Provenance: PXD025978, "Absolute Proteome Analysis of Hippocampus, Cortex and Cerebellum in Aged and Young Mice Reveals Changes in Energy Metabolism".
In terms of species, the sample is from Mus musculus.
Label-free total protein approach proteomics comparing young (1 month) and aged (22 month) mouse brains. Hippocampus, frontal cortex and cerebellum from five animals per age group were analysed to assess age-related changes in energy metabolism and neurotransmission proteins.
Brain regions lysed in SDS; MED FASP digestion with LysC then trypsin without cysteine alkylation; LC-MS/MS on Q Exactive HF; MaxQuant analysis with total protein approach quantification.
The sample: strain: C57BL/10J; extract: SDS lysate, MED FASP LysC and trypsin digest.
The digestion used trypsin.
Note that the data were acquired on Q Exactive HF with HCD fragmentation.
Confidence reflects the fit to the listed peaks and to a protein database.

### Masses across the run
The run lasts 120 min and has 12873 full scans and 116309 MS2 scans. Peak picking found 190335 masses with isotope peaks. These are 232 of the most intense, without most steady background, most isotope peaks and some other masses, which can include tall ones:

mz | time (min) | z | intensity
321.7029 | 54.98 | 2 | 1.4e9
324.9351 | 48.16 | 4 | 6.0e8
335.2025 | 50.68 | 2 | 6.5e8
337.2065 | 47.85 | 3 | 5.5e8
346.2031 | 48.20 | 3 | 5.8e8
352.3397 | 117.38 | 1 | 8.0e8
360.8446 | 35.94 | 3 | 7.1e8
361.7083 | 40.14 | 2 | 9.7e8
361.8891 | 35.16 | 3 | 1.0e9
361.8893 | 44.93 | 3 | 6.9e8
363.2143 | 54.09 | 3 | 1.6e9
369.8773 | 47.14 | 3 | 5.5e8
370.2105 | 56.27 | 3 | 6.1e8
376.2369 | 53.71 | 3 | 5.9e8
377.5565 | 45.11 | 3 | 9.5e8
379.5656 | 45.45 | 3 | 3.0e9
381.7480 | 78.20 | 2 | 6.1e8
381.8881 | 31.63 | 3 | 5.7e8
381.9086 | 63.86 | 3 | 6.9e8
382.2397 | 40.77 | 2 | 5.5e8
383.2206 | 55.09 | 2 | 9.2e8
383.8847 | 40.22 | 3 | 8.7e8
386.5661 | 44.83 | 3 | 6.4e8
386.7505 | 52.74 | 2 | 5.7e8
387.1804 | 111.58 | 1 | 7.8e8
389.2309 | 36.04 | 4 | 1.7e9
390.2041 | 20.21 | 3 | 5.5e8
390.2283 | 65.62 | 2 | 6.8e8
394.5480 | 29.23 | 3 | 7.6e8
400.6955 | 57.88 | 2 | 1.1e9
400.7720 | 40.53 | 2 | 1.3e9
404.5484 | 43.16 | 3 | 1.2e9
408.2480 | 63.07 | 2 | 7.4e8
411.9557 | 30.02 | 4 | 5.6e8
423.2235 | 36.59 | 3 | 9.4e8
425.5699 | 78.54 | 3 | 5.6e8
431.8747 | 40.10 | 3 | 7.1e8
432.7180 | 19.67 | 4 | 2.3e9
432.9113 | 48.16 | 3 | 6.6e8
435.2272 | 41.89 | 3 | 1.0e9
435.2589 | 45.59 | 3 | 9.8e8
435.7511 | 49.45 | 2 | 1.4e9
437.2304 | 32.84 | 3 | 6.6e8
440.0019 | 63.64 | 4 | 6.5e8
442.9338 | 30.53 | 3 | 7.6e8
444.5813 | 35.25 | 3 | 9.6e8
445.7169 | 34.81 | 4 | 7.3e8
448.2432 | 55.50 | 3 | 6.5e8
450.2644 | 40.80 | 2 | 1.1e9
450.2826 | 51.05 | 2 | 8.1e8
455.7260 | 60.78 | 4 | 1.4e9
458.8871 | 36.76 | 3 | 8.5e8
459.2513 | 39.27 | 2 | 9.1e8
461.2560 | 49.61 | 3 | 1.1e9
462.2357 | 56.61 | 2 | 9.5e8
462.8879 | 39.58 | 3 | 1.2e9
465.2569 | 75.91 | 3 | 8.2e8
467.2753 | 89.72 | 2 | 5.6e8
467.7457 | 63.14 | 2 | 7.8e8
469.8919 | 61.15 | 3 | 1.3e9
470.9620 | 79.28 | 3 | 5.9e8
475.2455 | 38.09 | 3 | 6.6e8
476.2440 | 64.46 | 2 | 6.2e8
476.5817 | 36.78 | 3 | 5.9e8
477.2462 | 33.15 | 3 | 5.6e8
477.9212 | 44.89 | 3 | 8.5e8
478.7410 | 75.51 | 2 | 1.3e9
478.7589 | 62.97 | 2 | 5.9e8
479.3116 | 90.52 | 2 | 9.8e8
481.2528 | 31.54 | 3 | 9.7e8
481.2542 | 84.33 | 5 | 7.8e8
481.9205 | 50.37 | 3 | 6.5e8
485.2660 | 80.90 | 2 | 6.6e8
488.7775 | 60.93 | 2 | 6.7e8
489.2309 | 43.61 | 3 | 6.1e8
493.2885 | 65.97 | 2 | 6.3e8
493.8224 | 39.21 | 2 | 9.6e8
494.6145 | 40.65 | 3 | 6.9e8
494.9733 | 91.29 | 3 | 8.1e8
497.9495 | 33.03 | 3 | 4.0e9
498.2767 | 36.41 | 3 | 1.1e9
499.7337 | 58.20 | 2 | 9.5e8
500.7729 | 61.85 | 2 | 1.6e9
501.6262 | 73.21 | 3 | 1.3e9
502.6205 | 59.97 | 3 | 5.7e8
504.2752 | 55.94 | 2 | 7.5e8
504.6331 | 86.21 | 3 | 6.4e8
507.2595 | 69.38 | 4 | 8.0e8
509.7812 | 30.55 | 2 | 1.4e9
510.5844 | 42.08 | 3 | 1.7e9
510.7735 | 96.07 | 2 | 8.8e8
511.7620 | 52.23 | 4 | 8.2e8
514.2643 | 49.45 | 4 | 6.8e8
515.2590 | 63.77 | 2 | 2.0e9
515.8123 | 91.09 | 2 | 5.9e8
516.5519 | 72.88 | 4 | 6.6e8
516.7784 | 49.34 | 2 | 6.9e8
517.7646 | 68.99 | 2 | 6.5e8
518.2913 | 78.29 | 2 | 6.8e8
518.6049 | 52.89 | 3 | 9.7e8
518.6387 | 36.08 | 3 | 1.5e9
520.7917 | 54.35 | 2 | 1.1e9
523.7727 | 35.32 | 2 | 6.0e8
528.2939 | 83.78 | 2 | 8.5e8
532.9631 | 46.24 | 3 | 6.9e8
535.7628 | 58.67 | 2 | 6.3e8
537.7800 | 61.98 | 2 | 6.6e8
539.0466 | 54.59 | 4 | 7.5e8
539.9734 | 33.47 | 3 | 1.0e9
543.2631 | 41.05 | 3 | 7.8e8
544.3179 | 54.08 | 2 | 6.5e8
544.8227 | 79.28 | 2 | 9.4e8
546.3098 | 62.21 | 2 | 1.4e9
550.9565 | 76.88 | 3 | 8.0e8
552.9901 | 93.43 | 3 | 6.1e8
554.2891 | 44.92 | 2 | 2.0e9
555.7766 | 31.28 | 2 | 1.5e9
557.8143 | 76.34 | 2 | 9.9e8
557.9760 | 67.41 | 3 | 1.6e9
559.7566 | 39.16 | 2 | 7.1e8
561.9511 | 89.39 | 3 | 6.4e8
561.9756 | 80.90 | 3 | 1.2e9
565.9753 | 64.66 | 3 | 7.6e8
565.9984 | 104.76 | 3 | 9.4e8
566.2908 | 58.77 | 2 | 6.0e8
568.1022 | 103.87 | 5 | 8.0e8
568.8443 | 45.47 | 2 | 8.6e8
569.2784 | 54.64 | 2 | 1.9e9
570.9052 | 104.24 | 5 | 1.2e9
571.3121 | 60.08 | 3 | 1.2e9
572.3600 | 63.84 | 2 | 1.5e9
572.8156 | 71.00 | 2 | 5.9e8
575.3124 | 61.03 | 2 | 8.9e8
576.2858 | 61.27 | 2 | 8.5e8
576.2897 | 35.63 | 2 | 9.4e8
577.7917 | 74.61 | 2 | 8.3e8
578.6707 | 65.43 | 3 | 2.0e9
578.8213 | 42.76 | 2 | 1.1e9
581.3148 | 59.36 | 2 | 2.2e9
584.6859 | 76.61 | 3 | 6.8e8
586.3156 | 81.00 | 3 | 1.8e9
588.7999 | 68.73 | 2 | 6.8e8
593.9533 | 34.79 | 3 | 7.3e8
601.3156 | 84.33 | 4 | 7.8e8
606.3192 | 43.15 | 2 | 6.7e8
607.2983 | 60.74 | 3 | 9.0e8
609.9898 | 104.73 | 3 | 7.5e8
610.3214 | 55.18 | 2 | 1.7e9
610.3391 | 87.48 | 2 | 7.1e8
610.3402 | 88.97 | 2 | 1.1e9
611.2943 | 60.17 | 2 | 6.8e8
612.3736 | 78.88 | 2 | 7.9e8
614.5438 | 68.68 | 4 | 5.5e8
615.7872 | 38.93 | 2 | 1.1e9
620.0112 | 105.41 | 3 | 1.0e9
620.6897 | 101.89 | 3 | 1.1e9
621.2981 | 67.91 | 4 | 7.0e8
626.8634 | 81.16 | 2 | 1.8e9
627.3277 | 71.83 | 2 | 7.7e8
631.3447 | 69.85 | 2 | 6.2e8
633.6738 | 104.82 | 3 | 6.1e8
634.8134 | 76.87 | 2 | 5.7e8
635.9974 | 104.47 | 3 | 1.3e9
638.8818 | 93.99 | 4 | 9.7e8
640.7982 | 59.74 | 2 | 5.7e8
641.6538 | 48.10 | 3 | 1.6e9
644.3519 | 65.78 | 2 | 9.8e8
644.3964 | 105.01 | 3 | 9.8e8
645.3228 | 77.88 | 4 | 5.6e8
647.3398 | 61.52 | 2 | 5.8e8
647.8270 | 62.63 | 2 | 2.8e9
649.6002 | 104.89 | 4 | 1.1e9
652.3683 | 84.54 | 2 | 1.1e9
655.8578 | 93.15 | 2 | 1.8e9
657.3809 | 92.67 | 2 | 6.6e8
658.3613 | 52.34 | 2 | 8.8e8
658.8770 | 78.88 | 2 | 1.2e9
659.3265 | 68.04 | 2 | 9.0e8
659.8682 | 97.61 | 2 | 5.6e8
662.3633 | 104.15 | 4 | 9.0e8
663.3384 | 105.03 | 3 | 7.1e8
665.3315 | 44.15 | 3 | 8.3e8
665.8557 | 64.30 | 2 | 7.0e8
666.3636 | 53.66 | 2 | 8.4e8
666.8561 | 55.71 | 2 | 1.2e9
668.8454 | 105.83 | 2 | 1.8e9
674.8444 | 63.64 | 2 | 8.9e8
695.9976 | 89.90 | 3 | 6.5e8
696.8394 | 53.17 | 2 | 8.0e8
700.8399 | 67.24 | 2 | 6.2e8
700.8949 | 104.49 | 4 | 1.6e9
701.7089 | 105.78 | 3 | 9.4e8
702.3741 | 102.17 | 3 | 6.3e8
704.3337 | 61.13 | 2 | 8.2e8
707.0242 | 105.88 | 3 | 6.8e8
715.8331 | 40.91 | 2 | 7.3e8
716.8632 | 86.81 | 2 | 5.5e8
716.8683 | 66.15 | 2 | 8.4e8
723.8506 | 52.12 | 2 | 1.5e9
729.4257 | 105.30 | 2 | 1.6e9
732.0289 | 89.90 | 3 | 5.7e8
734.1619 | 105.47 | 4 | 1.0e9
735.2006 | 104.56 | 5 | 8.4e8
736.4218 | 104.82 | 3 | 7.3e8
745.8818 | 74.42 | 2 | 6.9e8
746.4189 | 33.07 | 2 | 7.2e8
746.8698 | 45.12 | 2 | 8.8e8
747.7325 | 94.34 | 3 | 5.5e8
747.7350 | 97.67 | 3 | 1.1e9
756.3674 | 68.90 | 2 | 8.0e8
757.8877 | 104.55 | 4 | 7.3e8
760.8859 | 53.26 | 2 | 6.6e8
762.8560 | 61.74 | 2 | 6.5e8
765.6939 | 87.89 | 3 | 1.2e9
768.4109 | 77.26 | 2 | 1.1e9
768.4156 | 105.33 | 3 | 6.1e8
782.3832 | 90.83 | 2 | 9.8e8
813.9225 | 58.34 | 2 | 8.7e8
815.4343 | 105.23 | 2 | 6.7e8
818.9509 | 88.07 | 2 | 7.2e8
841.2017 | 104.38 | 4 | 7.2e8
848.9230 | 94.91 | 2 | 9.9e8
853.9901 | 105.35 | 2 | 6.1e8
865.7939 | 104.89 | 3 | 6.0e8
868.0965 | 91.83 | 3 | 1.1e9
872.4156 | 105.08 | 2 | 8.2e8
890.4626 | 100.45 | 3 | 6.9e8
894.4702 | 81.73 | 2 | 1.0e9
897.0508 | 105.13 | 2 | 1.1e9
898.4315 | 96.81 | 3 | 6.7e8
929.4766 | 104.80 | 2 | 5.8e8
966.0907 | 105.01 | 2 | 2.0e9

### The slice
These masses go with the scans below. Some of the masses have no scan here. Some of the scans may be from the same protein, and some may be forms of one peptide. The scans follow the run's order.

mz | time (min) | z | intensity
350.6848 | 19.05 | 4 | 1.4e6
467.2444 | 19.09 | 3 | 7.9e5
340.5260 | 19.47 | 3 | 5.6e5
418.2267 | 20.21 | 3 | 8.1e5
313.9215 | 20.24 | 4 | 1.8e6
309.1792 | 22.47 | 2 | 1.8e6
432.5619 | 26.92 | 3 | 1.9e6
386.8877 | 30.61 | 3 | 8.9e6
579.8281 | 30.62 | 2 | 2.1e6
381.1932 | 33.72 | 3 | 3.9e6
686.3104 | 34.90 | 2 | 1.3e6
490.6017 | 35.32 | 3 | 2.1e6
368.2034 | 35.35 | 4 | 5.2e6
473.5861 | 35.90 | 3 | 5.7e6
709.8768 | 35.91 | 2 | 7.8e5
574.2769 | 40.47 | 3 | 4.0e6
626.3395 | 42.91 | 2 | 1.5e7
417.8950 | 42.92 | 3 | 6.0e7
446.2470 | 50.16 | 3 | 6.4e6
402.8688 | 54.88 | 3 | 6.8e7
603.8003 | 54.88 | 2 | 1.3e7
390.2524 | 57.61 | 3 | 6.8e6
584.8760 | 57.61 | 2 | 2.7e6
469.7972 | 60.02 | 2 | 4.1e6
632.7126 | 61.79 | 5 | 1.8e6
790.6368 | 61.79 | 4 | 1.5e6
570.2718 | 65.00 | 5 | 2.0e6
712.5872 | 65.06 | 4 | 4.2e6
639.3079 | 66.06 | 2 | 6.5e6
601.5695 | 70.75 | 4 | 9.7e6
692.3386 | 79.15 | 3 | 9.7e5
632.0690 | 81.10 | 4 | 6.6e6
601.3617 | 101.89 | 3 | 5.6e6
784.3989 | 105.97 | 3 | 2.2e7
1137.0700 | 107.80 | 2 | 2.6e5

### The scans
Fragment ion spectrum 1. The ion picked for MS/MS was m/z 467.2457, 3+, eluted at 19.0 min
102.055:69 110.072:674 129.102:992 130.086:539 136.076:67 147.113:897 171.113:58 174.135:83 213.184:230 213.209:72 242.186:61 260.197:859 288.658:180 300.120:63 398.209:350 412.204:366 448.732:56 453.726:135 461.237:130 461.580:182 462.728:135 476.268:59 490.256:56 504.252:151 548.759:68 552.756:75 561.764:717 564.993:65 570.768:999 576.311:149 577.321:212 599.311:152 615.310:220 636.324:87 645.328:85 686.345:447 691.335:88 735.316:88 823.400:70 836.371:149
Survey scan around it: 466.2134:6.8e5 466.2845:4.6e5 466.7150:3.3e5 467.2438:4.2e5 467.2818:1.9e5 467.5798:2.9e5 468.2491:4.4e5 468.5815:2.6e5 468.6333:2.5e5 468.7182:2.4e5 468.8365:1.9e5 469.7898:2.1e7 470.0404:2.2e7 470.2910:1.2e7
Top candidate: LSREEAHTTDLK
Confidence: 0.99
Source protein: Cortactin-binding protein 2 (Cttnbp2, B9EJA2)
Fragment annotation: [(570.768, "b10++"), (129.102, "y1-H2O"), (147.113, "y1"), (260.197, "y2"), (561.764, "b10-H2O++"), (110.072, "immonium H"), (130.086, "y1-NH3"), (686.345, "b6"), (412.204, "b7++"), (615.310, "b5"), (577.321, "y5"), (504.252, "b9-H2O++"), (453.726, "b8-H2O++"), (462.728, "b8++"), (461.237, "p-H2O+++"), (823.400, "b7"), (102.055, "immonium E"), (242.186, "y2-H2O"), (476.268, "y4"), (448.732, "y8-H2O++")]

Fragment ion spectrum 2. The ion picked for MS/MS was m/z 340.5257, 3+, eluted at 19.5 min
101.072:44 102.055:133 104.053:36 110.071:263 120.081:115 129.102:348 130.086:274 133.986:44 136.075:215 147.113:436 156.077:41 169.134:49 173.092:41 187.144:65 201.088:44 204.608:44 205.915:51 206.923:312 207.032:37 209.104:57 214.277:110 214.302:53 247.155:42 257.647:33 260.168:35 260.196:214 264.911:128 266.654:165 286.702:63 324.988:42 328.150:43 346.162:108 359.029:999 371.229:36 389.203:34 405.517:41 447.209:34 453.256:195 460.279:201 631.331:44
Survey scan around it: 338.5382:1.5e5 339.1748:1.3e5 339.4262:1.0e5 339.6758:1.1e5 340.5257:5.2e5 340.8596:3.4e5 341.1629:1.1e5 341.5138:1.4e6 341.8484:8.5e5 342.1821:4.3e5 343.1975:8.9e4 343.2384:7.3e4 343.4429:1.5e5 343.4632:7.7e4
Top candidate: AHHTLAELK
Confidence: 0.98
Source protein: Protein phosphatase 1 regulatory subunit 16A (Ppp1r16a, Q923M0)
Fragment annotation: [(147.113, "y1"), (129.102, "y1-H2O"), (130.086, "y1-NH3"), (110.071, "immonium H"), (260.196, "y2"), (460.279, "y4"), (102.055, "immonium E"), (346.162, "b3"), (209.104, "b2"), (631.331, "b6"), (328.150, "b3-H2O"), (371.229, "y3-H2O"), (447.209, "b4")]

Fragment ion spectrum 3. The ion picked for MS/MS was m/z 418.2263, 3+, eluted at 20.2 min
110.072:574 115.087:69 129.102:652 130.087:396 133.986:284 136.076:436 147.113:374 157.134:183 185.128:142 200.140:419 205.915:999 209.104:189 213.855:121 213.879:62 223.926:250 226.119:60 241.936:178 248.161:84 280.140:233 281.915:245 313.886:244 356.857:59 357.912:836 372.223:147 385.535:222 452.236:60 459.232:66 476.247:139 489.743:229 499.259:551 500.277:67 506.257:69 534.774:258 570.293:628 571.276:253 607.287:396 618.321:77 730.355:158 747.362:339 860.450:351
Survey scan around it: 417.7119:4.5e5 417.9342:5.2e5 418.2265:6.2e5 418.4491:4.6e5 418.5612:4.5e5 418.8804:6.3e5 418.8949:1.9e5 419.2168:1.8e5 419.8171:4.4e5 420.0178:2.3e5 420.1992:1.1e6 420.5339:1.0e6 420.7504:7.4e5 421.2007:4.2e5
Top candidate: LAAHLEEERGK
Confidence: 0.99
Source protein: Cortactin-binding protein 2 (Cttnbp2, B9EJA2)
Fragment annotation: [(129.102, "y1-H2O"), (570.293, "y10++"), (110.072, "immonium H"), (499.259, "y8++"), (130.087, "y1-NH3"), (147.113, "y1"), (860.450, "y7"), (747.362, "y6"), (534.774, "y9++"), (280.140, "int. AAH"), (157.134, "a2"), (185.128, "b2"), (618.321, "y5")]

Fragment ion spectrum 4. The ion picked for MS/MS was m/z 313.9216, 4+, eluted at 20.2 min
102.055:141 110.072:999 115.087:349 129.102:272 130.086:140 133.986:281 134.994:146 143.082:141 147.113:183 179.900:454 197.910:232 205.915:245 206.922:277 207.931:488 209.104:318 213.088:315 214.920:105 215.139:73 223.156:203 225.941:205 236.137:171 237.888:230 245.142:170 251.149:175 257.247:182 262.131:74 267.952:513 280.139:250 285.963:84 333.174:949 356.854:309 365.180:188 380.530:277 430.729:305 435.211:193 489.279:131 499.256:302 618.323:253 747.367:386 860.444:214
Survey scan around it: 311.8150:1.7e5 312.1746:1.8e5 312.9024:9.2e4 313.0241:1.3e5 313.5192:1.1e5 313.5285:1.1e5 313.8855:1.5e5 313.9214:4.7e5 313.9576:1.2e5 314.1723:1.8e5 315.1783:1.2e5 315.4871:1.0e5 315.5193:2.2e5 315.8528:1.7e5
Same neutral mass as scan 3, in a different charge state and at about the same time. Shared peaks include that scan's y1, y5, y6, y7 and y8++.
Top candidate: LAAHLEEERGK
Confidence: 0.99
Source protein: Cortactin-binding protein 2 (Cttnbp2, B9EJA2)
Fragment annotation: [(110.072, "immonium H"), (333.174, "y8+++"), (747.367, "y6"), (115.087, "int. AA-CO"), (209.104, "int. AH"), (356.854, "y9+++"), (430.729, "y7++"), (499.256, "y8++"), (380.530, "y10+++"), (129.102, "y1-H2O"), (618.323, "y5"), (280.139, "int. AAH"), (860.444, "y7"), (223.156, "int. HL-CO"), (365.180, "y6-H2O++"), (147.113, "y1"), (251.149, "int. HL"), (236.137, "y4-H2O++"), (245.142, "y4++"), (143.082, "int. AA"), (102.055, "immonium E"), (130.086, "y1-NH3"), (489.279, "y4")]

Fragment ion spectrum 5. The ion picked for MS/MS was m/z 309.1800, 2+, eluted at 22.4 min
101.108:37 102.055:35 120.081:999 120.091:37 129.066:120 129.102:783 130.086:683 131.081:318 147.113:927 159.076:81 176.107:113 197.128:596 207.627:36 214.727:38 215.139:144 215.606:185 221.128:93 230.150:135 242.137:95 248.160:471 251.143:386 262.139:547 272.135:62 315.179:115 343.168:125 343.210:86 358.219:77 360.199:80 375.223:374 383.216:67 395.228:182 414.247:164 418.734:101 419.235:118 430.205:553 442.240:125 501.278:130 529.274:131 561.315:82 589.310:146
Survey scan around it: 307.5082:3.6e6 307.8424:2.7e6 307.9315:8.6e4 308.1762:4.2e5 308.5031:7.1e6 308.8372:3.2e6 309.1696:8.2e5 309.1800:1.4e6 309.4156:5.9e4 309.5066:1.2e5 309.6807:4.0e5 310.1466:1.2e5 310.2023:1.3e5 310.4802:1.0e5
Top candidate: unidentified

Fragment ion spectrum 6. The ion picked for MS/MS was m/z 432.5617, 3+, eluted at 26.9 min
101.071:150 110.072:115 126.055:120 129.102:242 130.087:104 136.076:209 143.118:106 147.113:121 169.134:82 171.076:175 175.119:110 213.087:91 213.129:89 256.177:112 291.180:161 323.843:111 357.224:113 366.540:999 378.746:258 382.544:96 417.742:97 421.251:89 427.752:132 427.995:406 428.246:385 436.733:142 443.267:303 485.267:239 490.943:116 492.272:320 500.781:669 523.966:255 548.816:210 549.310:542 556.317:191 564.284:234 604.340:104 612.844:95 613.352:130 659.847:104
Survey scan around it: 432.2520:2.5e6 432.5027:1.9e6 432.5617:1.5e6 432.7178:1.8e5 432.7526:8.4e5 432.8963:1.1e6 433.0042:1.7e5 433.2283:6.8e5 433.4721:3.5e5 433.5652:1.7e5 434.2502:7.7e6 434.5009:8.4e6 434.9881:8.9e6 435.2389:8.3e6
Top candidate: (-17.03)-QSPDEPLRSRK
Confidence: 0.90
Source protein: TAR DNA-binding protein 43 (Tardbp, Q921F2)
Fragment annotation: [(366.540, "y9+++"), (500.781, "y8++"), (549.310, "y9++"), (492.272, "y8-NH3++"), (443.267, "y7++"), (378.746, "y6++"), (129.102, "y1-H2O"), (171.076, "a2"), (101.071, "immonium Q"), (147.113, "y1"), (357.224, "int. LRS"), (130.087, "y1-NH3")]

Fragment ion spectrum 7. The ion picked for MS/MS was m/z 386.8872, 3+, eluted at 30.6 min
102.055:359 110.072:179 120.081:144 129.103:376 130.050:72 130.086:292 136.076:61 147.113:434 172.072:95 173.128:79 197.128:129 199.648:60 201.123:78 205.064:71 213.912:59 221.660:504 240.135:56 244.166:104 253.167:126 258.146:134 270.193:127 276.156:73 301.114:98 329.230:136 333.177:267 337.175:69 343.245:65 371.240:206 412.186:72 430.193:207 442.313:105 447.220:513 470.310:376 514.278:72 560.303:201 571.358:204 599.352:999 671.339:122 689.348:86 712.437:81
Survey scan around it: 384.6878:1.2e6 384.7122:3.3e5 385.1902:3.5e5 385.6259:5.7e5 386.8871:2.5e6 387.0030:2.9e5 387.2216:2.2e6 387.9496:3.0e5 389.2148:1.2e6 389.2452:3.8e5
Top candidate: IRTVEINGEK
Confidence: 0.99
Source protein: Ras-related protein Rab-35 (Rab35, Q6PHN9)
Fragment annotation: [(599.352, "b5"), (447.220, "y4"), (147.113, "y1"), (129.103, "y1-H2O"), (470.310, "b4"), (102.055, "immonium E"), (130.086, "y1-NH3"), (333.177, "y3"), (430.193, "y4-NH3"), (371.240, "b3"), (571.358, "a5"), (560.303, "y5"), (258.146, "y2-H2O"), (270.193, "b2"), (253.167, "b2-NH3"), (671.339, "y6-H2O"), (442.313, "a4"), (301.114, "int. NGE"), (172.072, "int. NG"), (689.348, "y6"), (712.437, "b6"), (173.128, "int. TV-CO"), (201.123, "int. TV"), (276.156, "y2"), (514.278, "y9-H2O++"), (343.245, "a3")]

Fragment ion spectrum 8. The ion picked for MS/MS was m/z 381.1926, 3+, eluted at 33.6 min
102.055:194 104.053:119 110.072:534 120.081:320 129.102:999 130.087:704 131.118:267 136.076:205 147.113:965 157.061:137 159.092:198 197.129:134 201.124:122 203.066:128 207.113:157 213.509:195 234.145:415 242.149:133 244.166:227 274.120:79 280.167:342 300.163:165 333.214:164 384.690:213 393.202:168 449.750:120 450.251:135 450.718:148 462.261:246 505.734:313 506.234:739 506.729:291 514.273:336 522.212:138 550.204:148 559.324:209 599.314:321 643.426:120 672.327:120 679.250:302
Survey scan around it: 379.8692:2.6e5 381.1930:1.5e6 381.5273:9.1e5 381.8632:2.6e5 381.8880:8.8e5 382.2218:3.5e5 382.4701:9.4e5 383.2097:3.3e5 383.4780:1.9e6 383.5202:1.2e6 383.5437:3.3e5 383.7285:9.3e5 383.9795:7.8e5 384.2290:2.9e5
Top candidate: LQDWHEVSK
Confidence: 0.99
Source protein: Tubulin-specific chaperone cofactor E-like protein (Tbcel, Q8C5W3)
Fragment annotation: [(129.102, "y1-H2O"), (147.113, "y1"), (506.234, "y8-NH3++"), (130.087, "y1-NH3"), (110.072, "immonium H"), (234.145, "y2"), (599.314, "y5"), (505.734, "y8-H2O++"), (462.261, "y4"), (384.690, "y6-NH3++"), (159.092, "immonium W"), (102.055, "immonium E"), (393.202, "y6++"), (300.163, "y5++"), (333.214, "y3"), (450.718, "y7++"), (242.149, "b2")]

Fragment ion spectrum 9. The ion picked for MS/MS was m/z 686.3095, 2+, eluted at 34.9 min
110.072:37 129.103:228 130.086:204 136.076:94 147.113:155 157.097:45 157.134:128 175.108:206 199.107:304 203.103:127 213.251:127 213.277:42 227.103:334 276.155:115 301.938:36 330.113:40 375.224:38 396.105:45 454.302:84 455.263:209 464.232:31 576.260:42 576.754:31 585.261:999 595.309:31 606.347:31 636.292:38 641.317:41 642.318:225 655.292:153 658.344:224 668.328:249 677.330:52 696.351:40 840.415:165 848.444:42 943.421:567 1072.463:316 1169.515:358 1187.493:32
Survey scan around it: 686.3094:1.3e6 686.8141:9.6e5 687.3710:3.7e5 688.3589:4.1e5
Top candidate: TTPECGSTGYVEK
Confidence: 0.99
Source protein: Protein JTB (Jtb, O88824)
Fragment annotation: [(585.261, "y11++"), (943.421, "y9"), (1169.515, "y11"), (227.103, "int. PE"), (1072.463, "y10"), (199.107, "int. TP"), (129.103, "y1-H2O"), (175.108, "a2"), (130.086, "y1-NH3"), (840.415, "y8"), (147.113, "y1"), (203.103, "b2"), (276.155, "y2"), (136.076, "immonium Y"), (576.260, "y11-H2O++"), (330.113, "int. PEC"), (696.351, "y6"), (375.224, "y3"), (595.309, "y5"), (576.754, "y11-NH3++")]

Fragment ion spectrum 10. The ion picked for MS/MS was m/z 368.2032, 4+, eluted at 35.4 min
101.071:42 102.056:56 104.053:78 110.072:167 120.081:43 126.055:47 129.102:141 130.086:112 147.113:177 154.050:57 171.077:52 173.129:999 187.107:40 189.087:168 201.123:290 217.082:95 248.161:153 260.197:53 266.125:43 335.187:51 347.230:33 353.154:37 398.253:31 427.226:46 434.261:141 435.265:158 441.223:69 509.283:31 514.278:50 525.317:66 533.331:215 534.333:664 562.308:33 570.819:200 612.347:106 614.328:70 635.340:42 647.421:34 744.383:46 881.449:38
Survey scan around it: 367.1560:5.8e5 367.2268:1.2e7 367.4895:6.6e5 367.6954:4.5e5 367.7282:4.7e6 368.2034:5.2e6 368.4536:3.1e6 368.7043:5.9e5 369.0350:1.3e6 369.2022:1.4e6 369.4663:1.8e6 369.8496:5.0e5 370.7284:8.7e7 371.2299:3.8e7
Top candidate: ISEIRQMSGAHIK
Confidence: 0.99
Source protein: Poly(rC)-binding protein 4 (Pcbp4, P57724)
Fragment annotation: [(173.129, "a2"), (201.123, "b2"), (570.819, "y10++"), (147.113, "y1"), (189.087, "int. SE-CO"), (110.072, "immonium H"), (129.102, "y1-H2O"), (130.086, "y1-NH3"), (612.347, "y6"), (217.082, "int. SE"), (104.053, "immonium M"), (525.317, "y5"), (102.056, "immonium E"), (260.197, "y2"), (514.278, "y9++"), (266.125, "int. GAH"), (101.071, "immonium Q"), (635.340, "y11++"), (562.308, "y10-NH3++"), (398.253, "int. IRQ")]

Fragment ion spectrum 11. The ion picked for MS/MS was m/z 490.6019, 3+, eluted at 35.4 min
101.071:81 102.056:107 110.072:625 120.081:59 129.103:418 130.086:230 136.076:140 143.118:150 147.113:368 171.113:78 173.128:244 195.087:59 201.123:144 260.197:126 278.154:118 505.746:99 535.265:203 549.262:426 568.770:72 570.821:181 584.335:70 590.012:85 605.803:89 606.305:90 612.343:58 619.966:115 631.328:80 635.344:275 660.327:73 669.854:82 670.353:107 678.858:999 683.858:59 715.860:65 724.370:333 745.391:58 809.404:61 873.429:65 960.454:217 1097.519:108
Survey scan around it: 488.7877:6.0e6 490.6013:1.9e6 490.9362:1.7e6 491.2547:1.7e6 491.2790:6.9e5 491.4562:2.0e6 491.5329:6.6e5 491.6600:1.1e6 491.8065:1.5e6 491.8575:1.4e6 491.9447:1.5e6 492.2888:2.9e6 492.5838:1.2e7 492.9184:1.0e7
Same neutral mass as scan 10, in a different charge state and at about the same time. Shared peaks include that scan's b2, y1, y2, y6, y10++ and y11++.
Top candidate: ISEIRQMSGAHIK
Confidence: 0.99
Source protein: Poly(rC)-binding protein 4 (Pcbp4, P57724)
Fragment annotation: [(678.858, "y12++"), (110.072, "immonium H"), (129.103, "y1-H2O"), (147.113, "y1"), (635.344, "y11++"), (173.128, "a2"), (130.086, "y1-NH3"), (570.821, "y10++"), (201.123, "b2"), (260.197, "y2"), (102.056, "immonium E"), (670.353, "y12-H2O++ M+1"), (606.305, "b11++ M+1"), (605.803, "b11++"), (669.854, "y12-H2O++"), (101.071, "immonium Q"), (612.343, "y6")]

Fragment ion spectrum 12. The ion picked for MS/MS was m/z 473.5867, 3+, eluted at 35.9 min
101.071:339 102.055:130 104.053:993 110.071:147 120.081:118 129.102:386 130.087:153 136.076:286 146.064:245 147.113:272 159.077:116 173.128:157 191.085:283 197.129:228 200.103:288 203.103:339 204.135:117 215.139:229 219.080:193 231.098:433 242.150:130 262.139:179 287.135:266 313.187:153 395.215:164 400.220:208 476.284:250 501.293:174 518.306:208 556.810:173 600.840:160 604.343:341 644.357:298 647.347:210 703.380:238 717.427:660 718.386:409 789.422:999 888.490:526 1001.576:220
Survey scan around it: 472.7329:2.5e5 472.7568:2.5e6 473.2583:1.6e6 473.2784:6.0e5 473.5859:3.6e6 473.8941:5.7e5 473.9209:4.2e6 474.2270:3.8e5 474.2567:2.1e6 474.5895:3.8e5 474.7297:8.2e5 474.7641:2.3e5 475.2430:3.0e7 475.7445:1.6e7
Top candidate: MSAQLVAAESRQK
Confidence: 0.99
Source protein: Cortactin-binding protein 2 (Cttnbp2, B9EJA2)
Fragment annotation: [(789.422, "y7"), (104.053, "immonium M"), (888.490, "y8"), (718.386, "y6"), (129.102, "y1-H2O"), (101.071, "immonium Q"), (644.357, "y12++"), (200.103, "int. AQ"), (191.085, "a2"), (147.113, "y1"), (287.135, "int. SAQ"), (1001.576, "y9"), (647.347, "y5"), (400.220, "int. SAQL"), (518.306, "y4"), (219.080, "b2"), (501.293, "y9++"), (556.810, "y10-NH3++"), (395.215, "y7++"), (600.840, "y11++"), (130.087, "y1-NH3"), (313.187, "int. AQL"), (242.150, "int. QL"), (102.055, "immonium E"), (159.077, "int. SA")]

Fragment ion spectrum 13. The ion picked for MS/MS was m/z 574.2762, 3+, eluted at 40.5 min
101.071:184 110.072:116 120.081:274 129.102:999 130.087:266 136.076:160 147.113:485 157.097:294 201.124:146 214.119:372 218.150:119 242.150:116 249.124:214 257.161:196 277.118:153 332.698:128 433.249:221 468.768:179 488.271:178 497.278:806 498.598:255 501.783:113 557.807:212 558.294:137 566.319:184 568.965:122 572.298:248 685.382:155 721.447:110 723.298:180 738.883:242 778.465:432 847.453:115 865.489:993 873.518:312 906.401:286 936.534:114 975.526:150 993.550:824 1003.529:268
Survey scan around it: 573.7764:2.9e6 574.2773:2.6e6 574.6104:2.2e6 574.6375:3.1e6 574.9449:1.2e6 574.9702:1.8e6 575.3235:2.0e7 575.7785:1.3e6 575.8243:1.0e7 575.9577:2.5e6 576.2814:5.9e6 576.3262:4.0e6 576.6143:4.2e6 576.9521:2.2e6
Top candidate: RLQACLQGQSGADMDK
Confidence: 0.90
Source protein: SH3 domain-binding protein 1 (Sh3bp1, P55194)
Fragment annotation: [(129.102, "y1-H2O"), (147.113, "y1"), (130.087, "y1-NH3"), (572.298, "b5"), (101.071, "immonium Q"), (723.298, "y7"), (685.382, "b6")]

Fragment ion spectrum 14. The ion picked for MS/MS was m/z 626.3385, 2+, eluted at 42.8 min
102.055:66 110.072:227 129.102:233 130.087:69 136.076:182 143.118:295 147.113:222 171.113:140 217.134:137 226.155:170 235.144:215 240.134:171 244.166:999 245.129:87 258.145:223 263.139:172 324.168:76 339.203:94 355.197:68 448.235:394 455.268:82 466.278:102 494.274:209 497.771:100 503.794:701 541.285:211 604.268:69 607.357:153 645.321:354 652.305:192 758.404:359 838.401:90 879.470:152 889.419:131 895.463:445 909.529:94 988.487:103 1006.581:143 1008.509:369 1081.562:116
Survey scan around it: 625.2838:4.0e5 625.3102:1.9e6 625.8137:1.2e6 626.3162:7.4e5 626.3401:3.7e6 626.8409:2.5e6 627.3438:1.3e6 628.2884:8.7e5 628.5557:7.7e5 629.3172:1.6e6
Top candidate: GISVHISNAEPK
Confidence: 0.99
Source protein: TAR DNA-binding protein 43 (Tardbp, Q921F2)
Fragment annotation: [(244.166, "y2"), (895.463, "y8"), (448.235, "y8++"), (1008.509, "b10"), (758.404, "y7"), (645.321, "y6"), (143.118, "a2"), (129.102, "y1-H2O"), (110.072, "immonium H"), (258.145, "b3"), (147.113, "y1"), (541.285, "y10++"), (494.274, "b5"), (240.134, "b3-H2O"), (226.155, "y2-H2O"), (607.357, "b6"), (879.470, "b9"), (171.113, "b2"), (1081.562, "y10"), (466.278, "a5"), (497.771, "y9++"), (339.203, "b4-H2O"), (324.168, "int. SVH"), (130.087, "y1-NH3"), (355.197, "y3-H2O"), (102.055, "immonium E")]

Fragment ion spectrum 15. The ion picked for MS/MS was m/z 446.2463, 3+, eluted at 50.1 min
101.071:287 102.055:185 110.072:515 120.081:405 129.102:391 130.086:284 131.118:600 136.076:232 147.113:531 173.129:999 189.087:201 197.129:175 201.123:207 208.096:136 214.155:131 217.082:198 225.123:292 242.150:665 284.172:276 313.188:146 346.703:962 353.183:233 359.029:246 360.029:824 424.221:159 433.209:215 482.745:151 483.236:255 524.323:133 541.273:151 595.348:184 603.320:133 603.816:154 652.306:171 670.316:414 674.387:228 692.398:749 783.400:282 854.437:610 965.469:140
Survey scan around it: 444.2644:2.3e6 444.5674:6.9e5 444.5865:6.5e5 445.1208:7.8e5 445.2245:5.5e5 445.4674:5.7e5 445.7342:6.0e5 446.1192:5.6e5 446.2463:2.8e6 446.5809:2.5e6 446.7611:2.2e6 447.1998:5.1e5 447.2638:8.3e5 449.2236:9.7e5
Top candidate: LQLQALEQEHK
Confidence: 0.99
Source protein: Cortactin-binding protein 2 (Cttnbp2, B9EJA2)
Fragment annotation: [(242.150, "b2"), (854.437, "y7"), (147.113, "y1"), (110.072, "immonium H"), (670.316, "y5"), (129.102, "y1-H2O"), (225.123, "b2-NH3"), (101.071, "immonium Q"), (130.086, "y1-NH3"), (783.400, "y6"), (284.172, "y2"), (483.236, "y8-NH3++"), (102.055, "immonium E"), (652.306, "y5-H2O"), (603.816, "y10-NH3++"), (482.745, "y8-H2O++"), (541.273, "y4"), (313.188, "int. LQA"), (965.469, "y8-NH3"), (603.320, "y10-H2O++"), (214.155, "a2")]

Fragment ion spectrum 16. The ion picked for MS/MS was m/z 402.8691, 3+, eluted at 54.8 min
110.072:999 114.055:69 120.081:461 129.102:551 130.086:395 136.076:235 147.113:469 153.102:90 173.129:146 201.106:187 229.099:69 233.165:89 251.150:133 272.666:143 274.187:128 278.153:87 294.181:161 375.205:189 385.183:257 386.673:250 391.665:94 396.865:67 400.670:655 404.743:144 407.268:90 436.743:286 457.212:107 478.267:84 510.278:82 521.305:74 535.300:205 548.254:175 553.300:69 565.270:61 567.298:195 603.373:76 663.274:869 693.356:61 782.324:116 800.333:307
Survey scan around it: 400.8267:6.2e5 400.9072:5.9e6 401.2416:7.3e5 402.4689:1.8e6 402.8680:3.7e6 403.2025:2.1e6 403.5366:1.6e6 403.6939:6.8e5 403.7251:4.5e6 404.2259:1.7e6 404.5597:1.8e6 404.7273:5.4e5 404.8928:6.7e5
Top candidate: (+42.01)-ARDYDHLFK
Confidence: 0.99
Source protein: Ras-related protein Rab-35 (Rab35, Q6PHN9)
Fragment annotation: [(110.072, "immonium H"), (663.274, "b5"), (400.670, "b6++"), (129.102, "y1-H2O"), (147.113, "y1"), (120.081, "immonium F"), (130.086, "y1-NH3"), (800.333, "b6"), (385.183, "b3"), (136.076, "immonium Y"), (294.181, "y2"), (272.666, "y4++"), (251.150, "int. HL"), (782.324, "b6-H2O"), (457.212, "b7++"), (391.665, "b6-H2O++"), (407.268, "y3"), (114.055, "b1"), (396.865, "p-H2O+++")]

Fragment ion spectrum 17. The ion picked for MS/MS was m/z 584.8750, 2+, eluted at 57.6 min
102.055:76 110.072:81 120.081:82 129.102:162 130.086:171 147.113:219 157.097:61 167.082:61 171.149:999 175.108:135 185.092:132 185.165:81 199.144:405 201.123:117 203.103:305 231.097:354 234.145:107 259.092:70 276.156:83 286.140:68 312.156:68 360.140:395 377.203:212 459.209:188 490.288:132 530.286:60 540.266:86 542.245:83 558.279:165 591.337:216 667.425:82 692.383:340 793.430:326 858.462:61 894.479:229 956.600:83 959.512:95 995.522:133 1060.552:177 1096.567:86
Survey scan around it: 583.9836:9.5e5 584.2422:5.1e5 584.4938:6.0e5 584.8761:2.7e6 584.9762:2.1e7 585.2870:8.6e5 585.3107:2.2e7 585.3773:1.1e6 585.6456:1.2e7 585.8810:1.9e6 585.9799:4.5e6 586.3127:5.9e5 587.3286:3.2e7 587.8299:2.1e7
Top candidate: LVVARLPSVSK
Confidence: 0.90
Source protein: Tubulin-specific chaperone cofactor E-like protein (Tbcel, Q8C5W3)
Fragment annotation: [(147.113, "y1"), (130.086, "y1-NH3"), (129.102, "y1-H2O"), (234.145, "y2"), (956.600, "y9"), (185.165, "a2")]
Probably mixed in: VVTEEVTTTTTTITEK [z=3] - b2 199.144, y2 276.156, y3 377.203, y4 490.288, b5 558.279, y5 591.337, y6 692.383, y7 793.430, y8 894.479, y9 995.522, y10 1096.567

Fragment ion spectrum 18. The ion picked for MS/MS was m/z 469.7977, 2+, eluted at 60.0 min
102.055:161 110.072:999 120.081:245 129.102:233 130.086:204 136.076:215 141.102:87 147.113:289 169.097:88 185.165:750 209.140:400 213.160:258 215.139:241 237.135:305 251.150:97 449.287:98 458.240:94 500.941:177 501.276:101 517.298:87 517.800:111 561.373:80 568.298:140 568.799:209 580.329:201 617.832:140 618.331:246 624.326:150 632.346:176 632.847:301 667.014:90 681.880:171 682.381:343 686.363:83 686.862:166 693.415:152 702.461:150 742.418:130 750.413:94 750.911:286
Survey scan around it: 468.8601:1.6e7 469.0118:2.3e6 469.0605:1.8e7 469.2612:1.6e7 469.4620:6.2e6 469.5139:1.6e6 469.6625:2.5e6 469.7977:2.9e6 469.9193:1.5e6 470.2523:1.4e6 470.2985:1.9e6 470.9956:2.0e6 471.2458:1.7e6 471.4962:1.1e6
Top candidate: HVVLMLVK
Confidence: 0.99
Source protein: Cortactin-binding protein 2 (Cttnbp2, B9EJA2)
Fragment annotation: [(110.072, "immonium H"), (209.140, "a2"), (237.135, "b2"), (147.113, "y1"), (129.102, "y1-H2O"), (130.086, "y1-NH3"), (580.329, "b5"), (693.415, "b6"), (702.461, "y6"), (449.287, "b4")]

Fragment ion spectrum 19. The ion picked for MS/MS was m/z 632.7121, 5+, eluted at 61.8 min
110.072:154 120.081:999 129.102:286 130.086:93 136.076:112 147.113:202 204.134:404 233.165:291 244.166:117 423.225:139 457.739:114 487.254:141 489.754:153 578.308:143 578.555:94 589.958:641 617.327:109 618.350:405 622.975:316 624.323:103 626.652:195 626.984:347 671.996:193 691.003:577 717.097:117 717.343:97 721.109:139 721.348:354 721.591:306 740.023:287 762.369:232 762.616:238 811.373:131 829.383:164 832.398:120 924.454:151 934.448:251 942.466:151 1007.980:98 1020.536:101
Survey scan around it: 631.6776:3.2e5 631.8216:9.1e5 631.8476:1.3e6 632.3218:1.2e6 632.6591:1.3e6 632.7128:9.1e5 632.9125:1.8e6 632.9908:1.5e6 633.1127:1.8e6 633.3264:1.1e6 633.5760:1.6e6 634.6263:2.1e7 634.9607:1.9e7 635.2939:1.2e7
Top candidate: LFQEHSSIFGFSVSHTTRNPRPGEEDGK
Confidence: 0.90
Source protein: Guanylate kinase (Guk1, Q64520)
Fragment annotation: [(120.081, "immonium F"), (691.003, "y19+++"), (204.134, "y2"), (622.975, "y17+++"), (233.165, "a2"), (740.023, "y20+++"), (129.102, "y1-H2O"), (147.113, "y1"), (671.996, "y18+++"), (829.383, "b7"), (110.072, "immonium H"), (942.466, "b8"), (811.373, "b7-H2O"), (832.398, "y15-NH3++"), (130.086, "y1-NH3")]

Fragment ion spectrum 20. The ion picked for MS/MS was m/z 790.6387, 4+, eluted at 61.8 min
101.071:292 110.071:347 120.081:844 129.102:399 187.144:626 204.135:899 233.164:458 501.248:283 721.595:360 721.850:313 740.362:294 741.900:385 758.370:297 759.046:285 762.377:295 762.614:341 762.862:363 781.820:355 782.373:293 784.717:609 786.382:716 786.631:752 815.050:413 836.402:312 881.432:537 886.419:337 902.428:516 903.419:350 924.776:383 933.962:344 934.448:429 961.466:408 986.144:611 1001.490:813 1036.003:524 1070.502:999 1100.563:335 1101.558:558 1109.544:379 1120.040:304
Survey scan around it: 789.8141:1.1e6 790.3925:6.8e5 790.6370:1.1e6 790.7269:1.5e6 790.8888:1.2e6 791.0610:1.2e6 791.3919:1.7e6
Top candidate: LFQEHSSIFGFSVSHTTRNPRPGEEDGK
Confidence: 0.90
Source protein: Guanylate kinase (Guk1, Q64520)
Fragment annotation: [(204.135, "y2"), (120.081, "immonium F"), (786.631, "p-NH3++++ M+1"), (786.382, "p-NH3++++"), (986.144, "b26+++"), (881.432, "y24+++"), (1036.003, "y19++"), (233.164, "a2"), (129.102, "y1-H2O"), (1109.544, "y20++"), (110.071, "immonium H"), (933.962, "y17++"), (758.370, "b20+++"), (740.362, "b13++"), (101.071, "immonium Q")]

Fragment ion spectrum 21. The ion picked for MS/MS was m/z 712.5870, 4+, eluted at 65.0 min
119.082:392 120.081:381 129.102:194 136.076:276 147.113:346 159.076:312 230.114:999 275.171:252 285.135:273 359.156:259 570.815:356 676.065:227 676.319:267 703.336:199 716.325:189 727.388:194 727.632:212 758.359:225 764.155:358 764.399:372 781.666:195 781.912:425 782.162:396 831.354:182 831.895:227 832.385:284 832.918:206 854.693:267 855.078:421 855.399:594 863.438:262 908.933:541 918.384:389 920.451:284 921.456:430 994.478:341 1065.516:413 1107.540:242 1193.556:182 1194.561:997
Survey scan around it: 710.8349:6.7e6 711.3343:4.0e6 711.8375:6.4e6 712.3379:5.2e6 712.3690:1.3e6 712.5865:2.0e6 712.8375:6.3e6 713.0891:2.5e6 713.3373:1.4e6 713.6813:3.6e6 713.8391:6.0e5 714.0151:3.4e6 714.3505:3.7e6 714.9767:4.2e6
Top candidate: FHARTGMIESNRDFPGLSDDYYGAK
Confidence: 0.90
Source protein: Disks large homolog 3 (Dlg3, P70175)
Fragment annotation: [(908.933, "b16++"), (918.384, "y8"), (120.081, "immonium F"), (147.113, "y1"), (136.076, "immonium Y"), (285.135, "b2"), (275.171, "y3"), (831.895, "b14++"), (758.359, "b13++"), (129.102, "y1-H2O"), (716.325, "y6"), (831.354, "y7")]

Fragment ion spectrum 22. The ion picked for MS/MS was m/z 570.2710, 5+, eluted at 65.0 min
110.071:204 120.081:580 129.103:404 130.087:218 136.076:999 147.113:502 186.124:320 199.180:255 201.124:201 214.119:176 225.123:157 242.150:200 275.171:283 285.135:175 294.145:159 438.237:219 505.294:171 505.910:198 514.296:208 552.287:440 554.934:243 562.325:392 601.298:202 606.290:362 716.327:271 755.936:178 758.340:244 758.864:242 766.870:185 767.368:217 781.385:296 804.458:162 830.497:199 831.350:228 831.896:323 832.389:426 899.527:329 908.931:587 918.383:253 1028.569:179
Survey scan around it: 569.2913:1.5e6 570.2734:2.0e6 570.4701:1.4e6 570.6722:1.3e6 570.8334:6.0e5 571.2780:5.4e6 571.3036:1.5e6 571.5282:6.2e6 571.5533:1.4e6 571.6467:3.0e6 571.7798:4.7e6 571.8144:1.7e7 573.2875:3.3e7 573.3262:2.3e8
Same neutral mass as scan 21, at another charge and at about the same time. Recurring here: scan 21's b2, b14++, b16++, y1, y3, y6, y7 and y8.
Top candidate: FHARTGMIESNRDFPGLSDDYYGAK
Confidence: 0.90
Source protein: Disks large homolog 3 (Dlg3, P70175)
Fragment annotation: [(136.076, "immonium Y"), (908.931, "b16++"), (120.081, "immonium F"), (147.113, "y1"), (129.103, "y1-H2O"), (606.290, "b16+++"), (831.896, "b14++"), (275.171, "y3"), (716.327, "y6"), (918.383, "y8"), (554.934, "b14+++"), (831.350, "y7"), (438.237, "y4"), (130.087, "y1-NH3"), (110.071, "immonium H"), (601.298, "y5"), (201.124, "y2-NH3"), (505.910, "b13+++"), (285.135, "b2")]

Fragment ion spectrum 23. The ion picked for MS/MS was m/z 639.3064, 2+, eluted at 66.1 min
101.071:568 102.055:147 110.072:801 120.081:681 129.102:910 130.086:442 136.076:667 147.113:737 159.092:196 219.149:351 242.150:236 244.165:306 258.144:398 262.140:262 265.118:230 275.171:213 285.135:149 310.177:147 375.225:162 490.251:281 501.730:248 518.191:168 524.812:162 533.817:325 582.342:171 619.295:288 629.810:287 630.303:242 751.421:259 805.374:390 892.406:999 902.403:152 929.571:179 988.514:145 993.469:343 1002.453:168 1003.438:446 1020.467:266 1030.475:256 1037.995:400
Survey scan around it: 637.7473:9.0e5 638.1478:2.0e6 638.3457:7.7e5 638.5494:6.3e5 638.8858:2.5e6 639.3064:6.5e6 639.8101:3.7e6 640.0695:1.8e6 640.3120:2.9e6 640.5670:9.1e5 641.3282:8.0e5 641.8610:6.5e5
Top candidate: SGLQSWEDIDK
Confidence: 0.99
Source protein: Tubulin-specific chaperone cofactor E-like protein (Tbcel, Q8C5W3)
Fragment annotation: [(892.406, "y7"), (129.102, "y1-H2O"), (147.113, "y1"), (101.071, "immonium Q"), (1003.438, "y8-NH3"), (130.086, "y1-NH3"), (258.144, "b3"), (805.374, "y6"), (619.295, "y5"), (490.251, "y4"), (1020.467, "y8"), (262.140, "y2"), (501.730, "y8-H2O++"), (630.303, "p-H2O++"), (242.150, "int. LQ"), (159.092, "immonium W"), (518.191, "int. SWED"), (1002.453, "y8-H2O"), (375.225, "y3"), (102.055, "immonium E")]

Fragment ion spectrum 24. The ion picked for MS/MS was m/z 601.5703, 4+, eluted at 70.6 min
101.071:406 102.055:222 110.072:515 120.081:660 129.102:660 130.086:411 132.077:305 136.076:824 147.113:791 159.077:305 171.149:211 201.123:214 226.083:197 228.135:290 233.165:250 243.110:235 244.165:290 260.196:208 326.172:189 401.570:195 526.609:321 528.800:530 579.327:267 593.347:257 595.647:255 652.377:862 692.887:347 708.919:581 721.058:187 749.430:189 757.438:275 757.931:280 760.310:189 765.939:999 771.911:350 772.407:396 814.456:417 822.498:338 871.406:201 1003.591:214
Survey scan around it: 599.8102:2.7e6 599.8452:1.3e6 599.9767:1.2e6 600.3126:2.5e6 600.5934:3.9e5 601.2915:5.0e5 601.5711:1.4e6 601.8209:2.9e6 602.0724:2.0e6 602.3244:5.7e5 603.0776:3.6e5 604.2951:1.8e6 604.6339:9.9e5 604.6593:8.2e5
Top candidate: no reliable match

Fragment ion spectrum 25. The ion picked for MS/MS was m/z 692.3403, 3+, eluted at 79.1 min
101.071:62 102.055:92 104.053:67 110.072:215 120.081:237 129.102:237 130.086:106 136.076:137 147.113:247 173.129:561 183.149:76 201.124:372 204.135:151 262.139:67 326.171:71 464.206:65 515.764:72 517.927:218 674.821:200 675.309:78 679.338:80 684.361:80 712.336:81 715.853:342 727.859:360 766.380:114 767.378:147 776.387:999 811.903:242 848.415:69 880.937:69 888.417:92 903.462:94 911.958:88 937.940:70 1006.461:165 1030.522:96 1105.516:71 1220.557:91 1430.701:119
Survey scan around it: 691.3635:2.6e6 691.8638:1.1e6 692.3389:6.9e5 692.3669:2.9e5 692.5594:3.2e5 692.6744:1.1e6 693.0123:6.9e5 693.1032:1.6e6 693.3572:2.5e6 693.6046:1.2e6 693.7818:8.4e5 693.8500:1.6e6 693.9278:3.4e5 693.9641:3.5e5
Top candidate: SLVDETPLDVCGDEEVRAK
Confidence: 0.99
Source protein: Protein phosphatase 1 regulatory subunit 16A (Ppp1r16a, Q923M0)
Fragment annotation: [(173.129, "a2"), (201.124, "b2"), (715.853, "y13++"), (147.113, "y1"), (129.102, "y1-H2O"), (1006.461, "y9"), (1430.701, "y13"), (766.380, "y14++"), (130.086, "y1-NH3"), (903.462, "y8"), (102.055, "immonium E"), (888.417, "y16++"), (1220.557, "y11"), (1105.516, "y10"), (326.171, "int. PLD"), (937.940, "y17++")]

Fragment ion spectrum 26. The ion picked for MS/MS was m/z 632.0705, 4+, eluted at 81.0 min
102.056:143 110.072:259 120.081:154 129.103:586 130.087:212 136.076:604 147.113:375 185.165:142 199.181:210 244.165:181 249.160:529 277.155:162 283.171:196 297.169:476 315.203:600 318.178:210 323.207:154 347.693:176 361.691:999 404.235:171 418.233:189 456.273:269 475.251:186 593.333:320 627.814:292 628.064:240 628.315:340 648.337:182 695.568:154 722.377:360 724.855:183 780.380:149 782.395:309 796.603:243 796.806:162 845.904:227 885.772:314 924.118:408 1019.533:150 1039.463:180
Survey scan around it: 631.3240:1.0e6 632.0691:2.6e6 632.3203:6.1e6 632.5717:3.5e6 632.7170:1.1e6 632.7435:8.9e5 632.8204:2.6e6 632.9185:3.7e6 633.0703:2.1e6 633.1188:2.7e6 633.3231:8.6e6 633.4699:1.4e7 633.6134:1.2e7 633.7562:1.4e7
Top candidate: RWLHEINQNCDDVCRILVGNK
Confidence: 0.90
Source protein: Ras-related protein Rab-35 (Rab35, Q6PHN9)
Fragment annotation: [(361.691, "b5++"), (129.103, "y1-H2O"), (297.169, "b4++"), (147.113, "y1"), (722.377, "b5"), (628.315, "p-NH3++++ M+2"), (593.333, "b4"), (627.814, "p-NH3++++"), (456.273, "b3"), (110.072, "immonium H"), (628.064, "p-NH3++++ M+1"), (845.904, "y15++"), (130.087, "y1-NH3"), (318.178, "y3"), (418.233, "b6++"), (475.251, "b7++"), (724.855, "y13++"), (102.056, "immonium E")]

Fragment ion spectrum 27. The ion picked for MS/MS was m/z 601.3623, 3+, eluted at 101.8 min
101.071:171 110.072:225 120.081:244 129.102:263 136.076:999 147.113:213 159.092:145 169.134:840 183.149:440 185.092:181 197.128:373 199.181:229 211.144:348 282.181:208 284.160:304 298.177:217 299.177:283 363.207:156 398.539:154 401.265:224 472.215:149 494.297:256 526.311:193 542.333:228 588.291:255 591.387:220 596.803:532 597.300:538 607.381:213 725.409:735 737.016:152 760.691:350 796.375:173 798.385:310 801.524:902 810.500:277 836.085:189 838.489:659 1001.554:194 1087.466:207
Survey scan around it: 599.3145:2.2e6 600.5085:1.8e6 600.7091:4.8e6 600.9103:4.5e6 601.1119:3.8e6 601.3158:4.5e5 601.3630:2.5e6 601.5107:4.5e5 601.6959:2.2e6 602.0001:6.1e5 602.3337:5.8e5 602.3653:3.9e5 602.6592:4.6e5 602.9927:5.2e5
Top candidate: RLQQAQLYPIAIFIK
Confidence: 0.99
Source protein: Disks large homolog 3 (Dlg3, P70175)
Fragment annotation: [(136.076, "immonium Y"), (801.524, "y7"), (725.409, "b6"), (838.489, "b7"), (299.177, "b5++"), (810.500, "a7"), (129.102, "y1-H2O"), (120.081, "immonium F"), (542.333, "int. PIAIF"), (401.265, "y7++"), (591.387, "y5"), (147.113, "y1"), (282.181, "int. PIA"), (1001.554, "b8"), (526.311, "b4"), (101.071, "immonium Q"), (363.207, "b6++")]

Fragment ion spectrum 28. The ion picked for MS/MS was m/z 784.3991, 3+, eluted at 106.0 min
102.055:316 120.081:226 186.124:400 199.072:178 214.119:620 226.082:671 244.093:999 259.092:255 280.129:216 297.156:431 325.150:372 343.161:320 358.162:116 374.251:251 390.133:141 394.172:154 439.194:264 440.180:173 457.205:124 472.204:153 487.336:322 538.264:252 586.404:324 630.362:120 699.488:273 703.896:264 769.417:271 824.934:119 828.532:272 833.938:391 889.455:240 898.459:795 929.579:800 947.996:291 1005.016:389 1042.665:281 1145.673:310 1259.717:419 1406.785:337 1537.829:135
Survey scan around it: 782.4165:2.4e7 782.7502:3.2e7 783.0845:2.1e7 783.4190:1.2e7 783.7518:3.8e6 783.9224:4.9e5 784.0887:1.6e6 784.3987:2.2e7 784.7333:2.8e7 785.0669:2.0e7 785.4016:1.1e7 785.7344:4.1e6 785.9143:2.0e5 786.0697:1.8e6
Top candidate: ENVNVEEMFNCITELVLRAK
Confidence: 0.99
Source protein: Ras-related protein Rab-35 (Rab35, Q6PHN9)
Fragment annotation: [(244.093, "b2"), (929.579, "y8"), (898.459, "y15++"), (226.082, "b2-H2O"), (214.119, "int. NV"), (1259.717, "y11"), (186.124, "int. NV-CO"), (833.938, "y14++"), (1005.016, "y17++"), (325.150, "b3-H2O"), (1406.785, "y12"), (586.404, "y5"), (487.336, "y4"), (343.161, "b3"), (102.055, "a1"), (1145.673, "y10"), (947.996, "y16++"), (1042.665, "y9"), (699.488, "y6"), (828.532, "y7"), (769.417, "y13++"), (439.194, "b4-H2O"), (703.896, "y12++"), (259.092, "int. EE"), (538.264, "b5-H2O"), (374.251, "y3"), (889.455, "y15-H2O++"), (120.081, "immonium F"), (440.180, "b4-NH3"), (472.204, "int. NVEE"), (390.133, "int. EEM"), (1537.829, "y13"), (457.205, "b4"), (630.362, "y11++"), (824.934, "y14-H2O++"), (358.162, "int. VEE")]

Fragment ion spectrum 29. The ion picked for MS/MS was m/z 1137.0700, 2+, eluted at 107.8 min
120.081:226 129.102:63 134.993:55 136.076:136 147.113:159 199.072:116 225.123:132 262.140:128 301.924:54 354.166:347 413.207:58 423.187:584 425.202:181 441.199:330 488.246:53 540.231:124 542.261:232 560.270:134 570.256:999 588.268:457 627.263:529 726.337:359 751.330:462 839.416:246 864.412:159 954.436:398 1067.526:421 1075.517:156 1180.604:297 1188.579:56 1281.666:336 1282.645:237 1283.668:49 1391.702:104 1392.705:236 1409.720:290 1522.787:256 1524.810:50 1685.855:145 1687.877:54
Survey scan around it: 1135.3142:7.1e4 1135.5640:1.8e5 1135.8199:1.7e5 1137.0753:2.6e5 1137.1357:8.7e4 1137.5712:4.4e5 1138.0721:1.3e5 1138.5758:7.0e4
Top candidate: (-17.03)-QLESFYIQTLLDIVSDYDK
Confidence: 0.99
Source protein: Beta-hexosaminidase subunit alpha (Hexa, P29416)
Fragment annotation: [(570.256, "b5-H2O"), (423.187, "b4-H2O"), (627.263, "y5"), (751.330, "b6"), (588.268, "b5"), (1067.526, "y9"), (954.436, "y8"), (726.337, "y6"), (354.166, "b3"), (1281.666, "y11"), (441.199, "b4"), (1180.604, "y10"), (1409.720, "y12"), (1522.787, "y13"), (839.416, "y7"), (1392.705, "y12-NH3"), (120.081, "immonium F"), (425.202, "y3"), (864.412, "b7"), (147.113, "y1"), (1075.517, "b9-H2O"), (1685.855, "y14"), (136.076, "immonium Y"), (560.270, "a5"), (225.123, "b2"), (262.140, "y2"), (540.231, "y4"), (1391.702, "y12-H2O"), (129.102, "y1-H2O"), (1188.579, "b10-H2O")]

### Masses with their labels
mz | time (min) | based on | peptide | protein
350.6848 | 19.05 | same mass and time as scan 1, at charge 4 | LSREEAHTTDLK | Cttnbp2
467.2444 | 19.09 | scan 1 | LSREEAHTTDLK | Cttnbp2
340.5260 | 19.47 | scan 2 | AHHTLAELK | Ppp1r16a
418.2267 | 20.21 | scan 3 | LAAHLEEERGK | Cttnbp2
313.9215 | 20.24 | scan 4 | LAAHLEEERGK | Cttnbp2
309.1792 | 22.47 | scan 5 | no label | -
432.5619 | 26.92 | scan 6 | (-17.03)-QSPDEPLRSRK | Tardbp
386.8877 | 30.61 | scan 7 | IRTVEINGEK | Rab35
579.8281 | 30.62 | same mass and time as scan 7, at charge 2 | IRTVEINGEK | Rab35
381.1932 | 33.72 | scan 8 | LQDWHEVSK | Tbcel
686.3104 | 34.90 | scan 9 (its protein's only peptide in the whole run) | TTPECGSTGYVEK | Jtb (rests on one peptide)
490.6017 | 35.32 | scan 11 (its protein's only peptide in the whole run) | ISEIRQMSGAHIK | Pcbp4 (rests on one peptide)
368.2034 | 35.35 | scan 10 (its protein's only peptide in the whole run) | ISEIRQMSGAHIK | Pcbp4 (rests on one peptide)
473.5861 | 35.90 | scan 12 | MSAQLVAAESRQK | Cttnbp2
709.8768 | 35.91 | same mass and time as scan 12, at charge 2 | MSAQLVAAESRQK | Cttnbp2
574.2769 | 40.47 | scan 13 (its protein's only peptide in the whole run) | RLQACLQGQSGADMDK | Sh3bp1 (rests on one peptide)
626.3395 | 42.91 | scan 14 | GISVHISNAEPK | Tardbp
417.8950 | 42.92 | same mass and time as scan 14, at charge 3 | GISVHISNAEPK | Tardbp
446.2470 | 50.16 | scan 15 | LQLQALEQEHK | Cttnbp2
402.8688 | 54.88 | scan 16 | (+42.01)-ARDYDHLFK | Rab35
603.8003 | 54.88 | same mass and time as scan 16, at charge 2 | (+42.01)-ARDYDHLFK | Rab35
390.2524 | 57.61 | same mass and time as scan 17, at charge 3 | LVVARLPSVSK | Tbcel
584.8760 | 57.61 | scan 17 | LVVARLPSVSK | Tbcel
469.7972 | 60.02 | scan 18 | HVVLMLVK | Cttnbp2
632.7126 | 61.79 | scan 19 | LFQEHSSIFGFSVSHTTRNPRPGEEDGK | Guk1
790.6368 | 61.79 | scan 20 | LFQEHSSIFGFSVSHTTRNPRPGEEDGK | Guk1
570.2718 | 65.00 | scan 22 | FHARTGMIESNRDFPGLSDDYYGAK | Dlg3
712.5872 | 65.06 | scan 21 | FHARTGMIESNRDFPGLSDDYYGAK | Dlg3
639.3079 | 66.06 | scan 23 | SGLQSWEDIDK | Tbcel
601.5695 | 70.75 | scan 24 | no label | -
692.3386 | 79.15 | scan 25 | SLVDETPLDVCGDEEVRAK | Ppp1r16a
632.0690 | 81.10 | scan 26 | RWLHEINQNCDDVCRILVGNK | Rab35
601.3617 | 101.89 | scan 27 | RLQQAQLYPIAIFIK | Dlg3
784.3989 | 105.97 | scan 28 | ENVNVEEMFNCITELVLRAK | Rab35
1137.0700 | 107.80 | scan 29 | (-17.03)-QLESFYIQTLLDIVSDYDK | Hexa

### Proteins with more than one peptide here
- Scans 1, 3, 4, 12, 15 and 18: 5 peptides of Cortactin-binding protein 2 (Cttnbp2, B9EJA2). These scans cover residues 124-136, 143-153, 155-165, 168-175 and 244-255 of its 1648 residues.
- Scans 2 and 25: 2 peptides of Protein phosphatase 1 regulatory subunit 16A (Ppp1r16a, Q923M0). These scans cover residues 295-313 and 451-459 of its 524 residues.
- Scans 6 and 14: 2 peptides of TAR DNA-binding protein 43 (Tardbp, Q921F2). These scans cover residues 182-192 and 252-263 of its 414 residues.
- Scans 7, 16, 26 and 28: 4 peptides of Ras-related protein Rab-35 (Rab35, Q6PHN9). These scans cover residues 2-10, 47-56, 101-121 and 153-172 of its 201 residues.
- Scans 8, 17 and 23: 3 peptides of Tubulin-specific chaperone cofactor E-like protein (Tbcel, Q8C5W3). These scans cover residues 86-94, 237-247 and 276-286 of its 424 residues.
- Scans 21, 22 and 27: 2 peptides of Disks large homolog 3 (Dlg3, P70175). These scans cover residues 598-622 and 762-776 of its 849 residues.